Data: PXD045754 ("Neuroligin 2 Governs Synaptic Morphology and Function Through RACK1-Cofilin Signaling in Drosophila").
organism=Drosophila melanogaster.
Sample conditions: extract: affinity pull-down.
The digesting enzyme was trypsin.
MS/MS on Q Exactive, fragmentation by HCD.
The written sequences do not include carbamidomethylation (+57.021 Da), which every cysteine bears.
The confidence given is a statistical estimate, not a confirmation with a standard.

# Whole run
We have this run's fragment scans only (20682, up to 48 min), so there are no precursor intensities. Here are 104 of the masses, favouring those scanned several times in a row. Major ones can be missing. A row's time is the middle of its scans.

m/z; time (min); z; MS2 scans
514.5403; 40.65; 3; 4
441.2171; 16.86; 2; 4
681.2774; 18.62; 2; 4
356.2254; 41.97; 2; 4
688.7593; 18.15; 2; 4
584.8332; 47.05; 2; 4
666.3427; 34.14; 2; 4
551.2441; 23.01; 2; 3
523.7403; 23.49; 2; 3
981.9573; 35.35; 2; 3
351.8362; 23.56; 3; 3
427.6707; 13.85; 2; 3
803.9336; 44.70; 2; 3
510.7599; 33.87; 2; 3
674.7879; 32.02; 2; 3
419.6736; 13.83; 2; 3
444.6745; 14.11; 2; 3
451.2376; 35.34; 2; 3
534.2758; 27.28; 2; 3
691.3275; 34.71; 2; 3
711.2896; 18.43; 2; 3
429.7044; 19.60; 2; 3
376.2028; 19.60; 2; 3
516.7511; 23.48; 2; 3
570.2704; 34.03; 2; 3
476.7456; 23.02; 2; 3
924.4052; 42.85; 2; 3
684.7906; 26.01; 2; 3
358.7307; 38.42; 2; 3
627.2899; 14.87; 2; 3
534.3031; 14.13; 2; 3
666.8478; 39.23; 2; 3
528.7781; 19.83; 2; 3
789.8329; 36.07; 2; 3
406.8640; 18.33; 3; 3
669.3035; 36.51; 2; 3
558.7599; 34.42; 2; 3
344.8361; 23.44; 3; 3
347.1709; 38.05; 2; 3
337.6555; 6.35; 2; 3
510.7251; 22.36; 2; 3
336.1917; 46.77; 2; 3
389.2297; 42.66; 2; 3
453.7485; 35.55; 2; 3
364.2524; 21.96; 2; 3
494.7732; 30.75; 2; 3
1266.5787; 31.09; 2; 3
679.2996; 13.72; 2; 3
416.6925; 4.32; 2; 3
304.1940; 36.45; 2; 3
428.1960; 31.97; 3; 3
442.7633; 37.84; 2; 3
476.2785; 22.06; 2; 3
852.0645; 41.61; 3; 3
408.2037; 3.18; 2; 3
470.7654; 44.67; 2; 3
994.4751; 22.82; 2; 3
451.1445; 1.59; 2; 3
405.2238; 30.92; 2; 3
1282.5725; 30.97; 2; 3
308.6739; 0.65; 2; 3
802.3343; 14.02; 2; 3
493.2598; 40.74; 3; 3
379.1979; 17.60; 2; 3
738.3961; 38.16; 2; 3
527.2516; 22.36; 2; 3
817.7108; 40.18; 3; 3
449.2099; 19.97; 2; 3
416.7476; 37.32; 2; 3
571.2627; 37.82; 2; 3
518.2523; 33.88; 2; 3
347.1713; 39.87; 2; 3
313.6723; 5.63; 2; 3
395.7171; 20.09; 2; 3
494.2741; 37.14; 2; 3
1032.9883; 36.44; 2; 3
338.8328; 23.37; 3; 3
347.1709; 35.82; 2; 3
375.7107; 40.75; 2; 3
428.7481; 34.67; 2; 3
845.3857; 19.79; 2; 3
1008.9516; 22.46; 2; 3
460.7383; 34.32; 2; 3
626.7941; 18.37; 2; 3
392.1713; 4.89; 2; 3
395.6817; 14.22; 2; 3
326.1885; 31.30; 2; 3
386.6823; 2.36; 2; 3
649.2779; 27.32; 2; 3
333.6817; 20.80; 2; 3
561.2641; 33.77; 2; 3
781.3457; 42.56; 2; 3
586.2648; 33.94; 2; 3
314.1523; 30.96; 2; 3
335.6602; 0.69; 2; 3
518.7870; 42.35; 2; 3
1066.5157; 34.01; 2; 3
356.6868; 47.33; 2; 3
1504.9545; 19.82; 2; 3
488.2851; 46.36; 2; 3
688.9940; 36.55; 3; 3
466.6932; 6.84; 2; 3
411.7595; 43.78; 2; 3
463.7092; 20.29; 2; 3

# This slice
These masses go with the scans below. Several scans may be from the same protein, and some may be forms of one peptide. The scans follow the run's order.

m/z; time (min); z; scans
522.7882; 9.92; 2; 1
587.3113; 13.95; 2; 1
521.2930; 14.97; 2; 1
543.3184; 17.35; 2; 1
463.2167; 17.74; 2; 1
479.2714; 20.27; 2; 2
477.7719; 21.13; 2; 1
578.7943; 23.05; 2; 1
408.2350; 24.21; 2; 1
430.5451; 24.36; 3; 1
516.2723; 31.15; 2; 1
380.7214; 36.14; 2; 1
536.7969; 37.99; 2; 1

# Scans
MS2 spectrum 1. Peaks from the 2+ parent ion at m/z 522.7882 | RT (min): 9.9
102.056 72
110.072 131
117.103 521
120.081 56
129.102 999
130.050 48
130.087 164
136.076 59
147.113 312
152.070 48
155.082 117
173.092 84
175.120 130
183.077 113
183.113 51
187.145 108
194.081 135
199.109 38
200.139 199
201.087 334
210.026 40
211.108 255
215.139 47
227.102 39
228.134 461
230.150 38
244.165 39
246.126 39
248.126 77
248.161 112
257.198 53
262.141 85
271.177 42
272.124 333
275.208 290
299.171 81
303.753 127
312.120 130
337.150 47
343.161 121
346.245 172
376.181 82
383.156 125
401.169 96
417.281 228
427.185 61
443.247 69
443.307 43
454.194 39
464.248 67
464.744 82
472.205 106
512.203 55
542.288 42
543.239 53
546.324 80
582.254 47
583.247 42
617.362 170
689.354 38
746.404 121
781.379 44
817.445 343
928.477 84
Annotated peaks: 147.113 y1 +K | 275.208 y2 +K | 346.245 y3 +A | 417.281 y4 +A | 546.324 y5 +E | 617.362 y6 +A | 746.404 y7 +E | 817.445 y8 +A | 228.134 b2 +VQ | 299.171 b3 +A | 129.102 y1-H2O | 130.087 y1-NH3 | 257.198 y2-H2O | 928.477 y9-NH3 | 464.248 y9-H2O²⁺ | 464.744 y9-NH3²⁺ | 211.108 b2-NH3 | 200.139 a2 | 271.177 a3 | 272.124 int(AEA) | 343.161 int(AEAA) | 401.169 int(AEAE) | 102.056 imm(E)
Interpretation: VQAEAEAAKK (0.99)
Protein: Proteasome subunit alpha type-4 (Prosalpha3, P18053)

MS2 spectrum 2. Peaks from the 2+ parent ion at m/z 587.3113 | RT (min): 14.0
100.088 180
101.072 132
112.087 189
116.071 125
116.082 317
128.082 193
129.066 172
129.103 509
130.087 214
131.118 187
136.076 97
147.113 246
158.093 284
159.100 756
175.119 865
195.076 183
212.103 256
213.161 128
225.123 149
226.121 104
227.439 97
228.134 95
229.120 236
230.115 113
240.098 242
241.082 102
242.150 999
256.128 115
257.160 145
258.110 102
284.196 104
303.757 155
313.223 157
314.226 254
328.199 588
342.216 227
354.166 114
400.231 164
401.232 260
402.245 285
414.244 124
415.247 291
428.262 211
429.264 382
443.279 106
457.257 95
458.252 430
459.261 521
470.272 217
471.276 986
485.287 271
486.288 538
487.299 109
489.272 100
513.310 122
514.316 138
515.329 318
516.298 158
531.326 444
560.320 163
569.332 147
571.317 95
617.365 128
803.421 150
Annotated peaks: 147.113 y1 +K | 489.272 y4 +ENV | 617.365 y5 +K | 803.421 y7 +AD | 258.110 b2 +QE | 129.103 y1-H2O | 130.087 y1-NH3 | 342.216 y3-H2O | 240.098 b2-H2O | 241.082 b2-NH3 | 354.166 b3-NH3 | 101.072 a1 | 230.115 a2
Interpretation: QELADKENVK (0.90)
Protein: Proteasome subunit alpha type-4 (Prosalpha3, P18053)

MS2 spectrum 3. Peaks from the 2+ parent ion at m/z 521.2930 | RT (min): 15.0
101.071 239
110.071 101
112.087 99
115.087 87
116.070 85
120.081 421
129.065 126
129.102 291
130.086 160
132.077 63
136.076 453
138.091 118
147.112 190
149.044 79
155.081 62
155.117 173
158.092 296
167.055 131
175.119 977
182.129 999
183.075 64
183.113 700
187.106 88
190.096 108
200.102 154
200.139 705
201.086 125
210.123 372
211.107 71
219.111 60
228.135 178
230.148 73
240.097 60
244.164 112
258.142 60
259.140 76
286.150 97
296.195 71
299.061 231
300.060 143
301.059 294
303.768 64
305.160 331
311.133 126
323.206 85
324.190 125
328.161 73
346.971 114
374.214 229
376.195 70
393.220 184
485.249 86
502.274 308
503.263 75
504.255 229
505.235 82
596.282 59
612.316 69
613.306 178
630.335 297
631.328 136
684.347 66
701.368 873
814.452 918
Annotated peaks: 175.119 y1 +R | 374.214 y3 +AQ | 502.274 y4 +Q | 630.335 y5 +Q | 701.368 y6 +A | 814.452 y7 +I | 228.135 b2 +QV | 158.092 y1-NH3 | 286.150 y2-NH3 | 485.249 y4-NH3 | 613.306 y5-NH3 | 684.347 y6-NH3 | 210.123 b2-H2O | 211.107 b2-NH3 | 323.206 b3-H2O | 324.190 b3-NH3 | 101.071 a1 | 200.139 a2 | 200.102 int(AQ) | 328.161 int(AQQ) | 112.087 imm(R-NH3)
Interpretation: QVIAQQAQR (0.99)
Protein: Translation initiation factor eIF2B subunit alpha (eIF2Balpha, Q9VAD4)

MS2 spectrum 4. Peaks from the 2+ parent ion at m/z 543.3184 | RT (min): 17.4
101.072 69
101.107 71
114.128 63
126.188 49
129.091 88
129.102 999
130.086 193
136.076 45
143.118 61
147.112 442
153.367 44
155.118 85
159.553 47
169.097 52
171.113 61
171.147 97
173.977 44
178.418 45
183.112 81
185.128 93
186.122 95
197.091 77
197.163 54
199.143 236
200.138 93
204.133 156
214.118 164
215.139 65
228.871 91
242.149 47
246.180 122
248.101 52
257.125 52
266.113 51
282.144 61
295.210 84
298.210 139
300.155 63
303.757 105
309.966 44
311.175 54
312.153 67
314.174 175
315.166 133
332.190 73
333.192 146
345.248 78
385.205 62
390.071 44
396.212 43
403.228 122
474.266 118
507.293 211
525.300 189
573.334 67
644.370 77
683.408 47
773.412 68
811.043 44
Annotated peaks: 147.112 y1 +K | 204.133 y2 +G | 332.190 y3 +Q | 403.228 y4 +A | 474.266 y5 +A | 573.334 y6 +V | 644.370 y7 +A | 773.412 y8 +E | 200.138 b2 +KA | 683.408 b7 | 129.102 y1-H2O | 130.086 y1-NH3 | 186.122 y2-H2O | 315.166 y3-NH3 | 314.174 y7-NH3²⁺ | 183.112 b2-NH3 | 295.210 b3-H2O | 101.107 a1 | 242.149 int(AVA) | 257.125 int(AQG) | 282.144 int(EAV-H2O) | 300.155 int(EAV) | 385.205 int(AIEA) | 101.072 imm(Q)
Interpretation: KAIEAVAAQGK (0.99)
Protein: Phosphoglycerate mutase (Pglym78, A5XD83)

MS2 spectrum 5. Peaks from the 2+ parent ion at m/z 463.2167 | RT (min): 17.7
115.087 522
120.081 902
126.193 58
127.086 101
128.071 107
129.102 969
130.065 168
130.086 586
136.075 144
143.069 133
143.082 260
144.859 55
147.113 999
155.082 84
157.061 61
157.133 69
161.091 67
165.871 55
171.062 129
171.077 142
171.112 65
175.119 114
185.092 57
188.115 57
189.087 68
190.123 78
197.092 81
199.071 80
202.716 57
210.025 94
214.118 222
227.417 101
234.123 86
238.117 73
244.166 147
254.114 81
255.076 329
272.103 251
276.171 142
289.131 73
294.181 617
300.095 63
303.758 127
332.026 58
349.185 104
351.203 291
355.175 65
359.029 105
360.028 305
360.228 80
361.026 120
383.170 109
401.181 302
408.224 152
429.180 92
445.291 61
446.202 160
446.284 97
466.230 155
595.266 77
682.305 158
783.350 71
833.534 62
Annotated peaks: 147.113 y1 +K | 294.181 y2 +F | 351.203 y3 +G | 466.230 y4 +D | 595.266 y5 +E | 682.305 y6 +S | 783.350 y7 +T | 143.082 b2 +AA | 129.102 y1-H2O | 130.086 y1-NH3 | 276.171 y2-H2O | 289.131 y5-H2O²⁺ | 383.170 y7-H2O²⁺ | 115.087 a2 | 161.091 int(TS-CO) | 171.077 int(TS-H2O) | 189.087 int(TS) | 120.081 imm(F)
Interpretation: AATSEDGFK (0.99)
Protein: Sterol carrier protein 2 (ScpX, Q9VJ43)

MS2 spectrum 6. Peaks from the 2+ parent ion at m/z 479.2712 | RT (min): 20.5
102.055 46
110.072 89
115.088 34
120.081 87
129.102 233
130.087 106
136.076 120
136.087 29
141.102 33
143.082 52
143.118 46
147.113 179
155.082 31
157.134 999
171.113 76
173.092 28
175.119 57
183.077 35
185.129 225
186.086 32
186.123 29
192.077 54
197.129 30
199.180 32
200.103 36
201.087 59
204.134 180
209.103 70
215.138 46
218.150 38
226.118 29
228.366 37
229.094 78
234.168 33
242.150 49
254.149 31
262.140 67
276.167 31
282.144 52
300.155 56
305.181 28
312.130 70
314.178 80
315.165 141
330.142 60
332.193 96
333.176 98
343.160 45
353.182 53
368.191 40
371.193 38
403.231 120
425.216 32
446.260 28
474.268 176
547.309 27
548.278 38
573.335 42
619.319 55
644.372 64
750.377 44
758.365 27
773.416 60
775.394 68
Against scan 4, this peptide measures about 128.09 Da lighter. Shared peaks include scan 4's y1, y2, y3, y4, y5, y6, y7 and y8.
Annotated peaks: 147.113 y1 +K | 204.134 y2 +G | 332.193 y3 +Q | 403.231 y4 +A | 474.268 y5 +A | 573.335 y6 +V | 644.372 y7 +A | 773.416 y8 +E | 185.129 b2 +AI | 129.102 y1-H2O | 130.087 y1-NH3 | 186.123 y2-H2O | 315.165 y3-NH3 | 314.178 y7-NH3²⁺ | 157.134 a2 | 115.088 int(AA-CO) | 143.082 int(AA) | 143.118 int(AV-CO) | 171.113 int(AV) | 173.092 int(EA-CO) | 183.077 int(EA-H2O) | 186.086 int(QG) | 200.103 int(AQ) | 201.087 int(EA) | 242.150 int(AVA) | 282.144 int(EAV-H2O) | 300.155 int(EAV) | 371.193 int(EAVA) | 102.055 imm(E)
Interpretation: AIEAVAAQGK (0.99)
Protein: Phosphoglycerate mutase (Pglym78, A5XD83)
Looks chimeric with: AINNTIADK, 2+, precursor 480.26. Ions: 262.140 y2 | 333.176 y3 | 446.260 y4 | 547.309 y5 | 775.394 y7

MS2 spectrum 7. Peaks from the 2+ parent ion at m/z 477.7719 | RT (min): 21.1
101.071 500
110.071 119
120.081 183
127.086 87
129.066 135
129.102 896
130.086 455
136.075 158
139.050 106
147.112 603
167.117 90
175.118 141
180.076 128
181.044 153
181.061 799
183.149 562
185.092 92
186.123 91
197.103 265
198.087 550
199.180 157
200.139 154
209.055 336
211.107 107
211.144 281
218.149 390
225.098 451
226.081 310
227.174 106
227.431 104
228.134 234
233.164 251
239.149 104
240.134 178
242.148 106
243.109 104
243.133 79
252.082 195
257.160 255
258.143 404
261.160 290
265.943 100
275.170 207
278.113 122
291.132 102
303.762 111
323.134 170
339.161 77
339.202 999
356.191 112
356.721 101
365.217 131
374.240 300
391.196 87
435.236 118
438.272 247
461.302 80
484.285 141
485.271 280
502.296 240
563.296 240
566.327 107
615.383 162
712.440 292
Annotated peaks: 147.112 y1 +K | 275.170 y2 +Q | 374.240 y3 +V | 502.296 y4 +Q | 615.383 y5 +I | 712.440 y6 +P | 356.721 y6²⁺ | 243.109 b2 +QN | 129.102 y1-H2O | 130.086 y1-NH3 | 257.160 y2-H2O | 258.143 y2-NH3 | 484.285 y4-H2O | 485.271 y4-NH3 | 225.098 b2-H2O | 226.081 b2-NH3 | 323.134 b3-NH3 | 435.236 b4-H2O | 563.296 b5-H2O | 101.071 a1 | 339.202 int(PIQ) | 356.191 int(QVQ) | 438.272 int(PIQV) | 566.327 int(PIQVQ)
Interpretation: QNPIQVQK (0.99)
Protein: Clathrin light chain (Clc, Q9VWA1)

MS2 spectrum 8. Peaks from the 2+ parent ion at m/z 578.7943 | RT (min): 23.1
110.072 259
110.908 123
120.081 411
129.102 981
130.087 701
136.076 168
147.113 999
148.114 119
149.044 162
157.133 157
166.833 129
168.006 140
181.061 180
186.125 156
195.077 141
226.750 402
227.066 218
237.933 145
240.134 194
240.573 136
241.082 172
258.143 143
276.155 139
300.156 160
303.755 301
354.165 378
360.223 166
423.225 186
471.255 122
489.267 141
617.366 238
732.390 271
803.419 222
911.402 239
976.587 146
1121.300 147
Compared with scan 2, the neutral mass is about 17.03 Da lighter. The peaks in common include that scan's y1, y4, y5 and y7. Shifted by that mass: scan 2's b2 to 241.082.
Annotated peaks: 147.113 y1 +K | 360.223 y3 +NV | 489.267 y4 +E | 617.366 y5 +K | 732.390 y6 +D | 803.419 y7 +A | 241.082 b2 +[Gln->pyro-Glu]-QE | 354.165 b3 +L | 911.402 b8 | 129.102 y1-H2O | 130.087 y1-NH3 | 471.255 y4-H2O | 240.134 int(KE-H2O) | 258.143 int(KE) | 300.156 int(LAD) | 148.114 y1 13C
Interpretation: [Gln->pyro-Glu]-QELADKENVK (0.99)
Protein: Proteasome subunit alpha type-4 (Prosalpha3, P18053)

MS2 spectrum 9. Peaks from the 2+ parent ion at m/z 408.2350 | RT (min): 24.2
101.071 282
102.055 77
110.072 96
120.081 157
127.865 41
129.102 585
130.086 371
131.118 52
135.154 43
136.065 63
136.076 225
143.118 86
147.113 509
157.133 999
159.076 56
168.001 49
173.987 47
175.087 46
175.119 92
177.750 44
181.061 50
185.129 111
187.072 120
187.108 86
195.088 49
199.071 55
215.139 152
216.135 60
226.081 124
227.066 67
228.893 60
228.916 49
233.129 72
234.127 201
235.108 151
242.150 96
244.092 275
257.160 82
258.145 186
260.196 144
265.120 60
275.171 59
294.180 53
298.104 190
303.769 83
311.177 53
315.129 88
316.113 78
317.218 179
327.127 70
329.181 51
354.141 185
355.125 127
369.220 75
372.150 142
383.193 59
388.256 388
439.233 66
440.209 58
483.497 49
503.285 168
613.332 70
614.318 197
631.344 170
Annotated peaks: 147.113 y1 +K | 260.196 y2 +I | 317.218 y3 +G | 388.256 y4 +A | 503.285 y5 +D | 631.344 y6 +Q | 185.129 b2 +AL | 129.102 y1-H2O | 130.086 y1-NH3 | 613.332 y6-H2O | 614.318 y6-NH3 | 157.133 a2 | 242.150 int(AGI) | 244.092 int(DAG) | 315.129 int(QDA) | 372.150 int(QDAG) | 101.071 imm(Q)
Interpretation: ALQDAGIK (0.99)
Protein: Sterol carrier protein 2 (ScpX, Q9VJ43)

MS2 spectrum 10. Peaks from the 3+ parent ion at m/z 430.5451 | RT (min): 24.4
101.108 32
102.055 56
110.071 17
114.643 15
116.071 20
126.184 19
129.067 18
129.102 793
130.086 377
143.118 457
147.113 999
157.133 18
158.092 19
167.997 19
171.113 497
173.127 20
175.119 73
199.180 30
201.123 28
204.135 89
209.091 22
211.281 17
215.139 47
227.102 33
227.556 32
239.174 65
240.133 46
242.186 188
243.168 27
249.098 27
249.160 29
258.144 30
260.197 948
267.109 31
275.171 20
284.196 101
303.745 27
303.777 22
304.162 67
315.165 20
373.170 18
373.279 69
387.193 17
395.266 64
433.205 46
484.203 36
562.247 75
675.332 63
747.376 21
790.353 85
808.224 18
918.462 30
Annotated peaks: 175.119 y1 +R | 304.162 y2 +E | 433.205 y3 +E | 562.247 y4 +E | 675.332 y5 +I | 790.353 y6 +D | 918.462 y7 +K | 158.092 y1-NH3 | 215.139 a2 | 101.108 imm(K) | 102.055 imm(E)
Interpretation: LEEKDIEEER (0.90)
Protein: Clathrin light chain (Clc, Q9VWA1)

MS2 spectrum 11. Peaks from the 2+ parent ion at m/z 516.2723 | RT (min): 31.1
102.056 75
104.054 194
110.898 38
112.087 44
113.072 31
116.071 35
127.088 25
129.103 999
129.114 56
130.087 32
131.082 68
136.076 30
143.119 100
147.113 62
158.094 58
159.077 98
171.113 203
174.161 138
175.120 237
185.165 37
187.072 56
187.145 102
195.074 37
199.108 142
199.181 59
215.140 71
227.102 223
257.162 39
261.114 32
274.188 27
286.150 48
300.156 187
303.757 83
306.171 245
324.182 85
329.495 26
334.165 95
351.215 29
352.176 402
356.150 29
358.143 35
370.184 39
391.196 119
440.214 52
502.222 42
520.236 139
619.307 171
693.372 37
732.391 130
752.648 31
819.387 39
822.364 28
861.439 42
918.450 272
Annotated peaks: 175.120 y1 +R | 391.196 y3 +SE | 520.236 y4 +E | 619.307 y5 +V | 732.391 y6 +L | 861.439 y7 +E | 918.450 y8 +G | 171.113 b2 +IG | 300.156 b3 +E | 158.094 y1-NH3 | 286.150 y2-H2O | 502.222 y4-H2O | 143.119 a2 | 102.056 imm(E) | 112.087 imm(R-NH3) | 129.114 imm(R)
Interpretation: IGELVESER (0.99)
Protein: Cytochrome b5 (Cyt-b5, Q9V4N3)

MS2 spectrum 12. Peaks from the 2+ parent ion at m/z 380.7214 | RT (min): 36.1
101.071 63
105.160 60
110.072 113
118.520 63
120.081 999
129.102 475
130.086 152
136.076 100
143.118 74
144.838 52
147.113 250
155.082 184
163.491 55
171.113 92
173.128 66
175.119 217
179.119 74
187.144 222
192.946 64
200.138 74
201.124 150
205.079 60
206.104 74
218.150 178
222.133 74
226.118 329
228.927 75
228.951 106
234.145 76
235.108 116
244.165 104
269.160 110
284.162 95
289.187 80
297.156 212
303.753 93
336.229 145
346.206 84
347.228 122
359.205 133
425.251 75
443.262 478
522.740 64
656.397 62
Annotated peaks: 147.113 y1 +K | 218.150 y2 +A | 289.187 y3 +A | 346.206 y4 +G | 443.262 y5 +P | 222.133 y5²⁺ | 171.113 b2 +LG | 129.102 y1-H2O | 130.086 y1-NH3 | 200.138 y2-H2O | 201.124 y2-NH3 | 143.118 a2 | 226.118 int(PGA) | 297.156 int(PGAA) | 120.081 imm(F)
Interpretation: LGFPGAAK (0.99)
Protein: a variant or close relative of Sterol carrier protein 2 (ScpX, Q9VJ43)

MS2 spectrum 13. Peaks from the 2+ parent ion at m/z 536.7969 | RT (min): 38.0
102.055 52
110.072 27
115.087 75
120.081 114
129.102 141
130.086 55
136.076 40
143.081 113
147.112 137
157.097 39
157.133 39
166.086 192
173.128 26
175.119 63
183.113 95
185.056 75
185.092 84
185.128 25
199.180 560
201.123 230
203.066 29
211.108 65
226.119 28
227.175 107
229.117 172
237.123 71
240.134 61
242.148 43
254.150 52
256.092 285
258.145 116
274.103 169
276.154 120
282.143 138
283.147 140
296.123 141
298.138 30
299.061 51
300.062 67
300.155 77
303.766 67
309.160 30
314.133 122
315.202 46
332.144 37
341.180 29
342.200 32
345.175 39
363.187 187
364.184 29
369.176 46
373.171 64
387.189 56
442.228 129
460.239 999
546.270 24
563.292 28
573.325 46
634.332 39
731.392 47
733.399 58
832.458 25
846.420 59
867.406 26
Annotated peaks: 147.112 y1 +K | 276.154 y2 +E | 363.187 y3 +S | 460.239 y4 +P | 573.325 y5 +I | 731.392 y7 +SA | 846.420 y8 +D | 227.175 b2 +LL | 342.200 b3 +D | 129.102 y1-H2O | 130.086 y1-NH3 | 258.145 y2-H2O | 345.175 y3-H2O | 442.228 y4-H2O | 199.180 a2 | 157.097 int(PS-CO) | 157.133 int(AI-CO) | 185.056 int(DS-H2O) | 185.092 int(PS) | 185.128 int(AI) | 201.123 int(LD-CO) | 203.066 int(DS) | 229.117 int(LD) | 256.092 int(DSA-H2O) | 274.103 int(DSA) | 296.123 int(PSE-H2O) | 314.133 int(PSE) | 387.189 int(LDSA) | 102.055 imm(E)
Interpretation: LLDSAIPSEK (0.99)
Protein: Proteasome subunit alpha type-4 (Prosalpha3, P18053)

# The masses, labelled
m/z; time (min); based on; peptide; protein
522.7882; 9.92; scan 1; VQAEAEAAKK; Prosalpha3
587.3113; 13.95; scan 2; QELADKENVK; Prosalpha3
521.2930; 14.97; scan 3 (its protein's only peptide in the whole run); QVIAQQAQR; eIF2Balpha (rests on one peptide)
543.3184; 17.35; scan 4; KAIEAVAAQGK; Pglym78
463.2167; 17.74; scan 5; AATSEDGFK; ScpX
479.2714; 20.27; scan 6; AIEAVAAQGK; Pglym78
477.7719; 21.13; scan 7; QNPIQVQK; Clc
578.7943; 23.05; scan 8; [Gln->pyro-Glu]-QELADKENVK; Prosalpha3
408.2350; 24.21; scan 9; ALQDAGIK; ScpX
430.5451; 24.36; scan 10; LEEKDIEEER; Clc
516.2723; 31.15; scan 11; IGELVESER; Cyt-b5
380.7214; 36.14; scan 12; LGFPGAAK; a variant or close relative of ScpX
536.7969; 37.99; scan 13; LLDSAIPSEK; Prosalpha3

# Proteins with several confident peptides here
- Scans 1, 2, 8 and 13: 3 peptides of Proteasome subunit alpha type-4 (Prosalpha3, P18053). These scans cover residues 55-64, 177-186 and 246-255 of its 264 residues.
- Scans 4 and 6: 2 peptides of Phosphoglycerate mutase (Pglym78, A5XD83). These scans cover residues 243-253 of its 255 residues.
- Scans 5, 9 and 12: 3 peptides of Sterol carrier protein 2 (ScpX, Q9VJ43) or of its close relatives.
- Scans 7 and 10: 2 peptides of Clathrin light chain (Clc, Q9VWA1). These scans cover residues 117-126 and 210-217 of its 219 residues.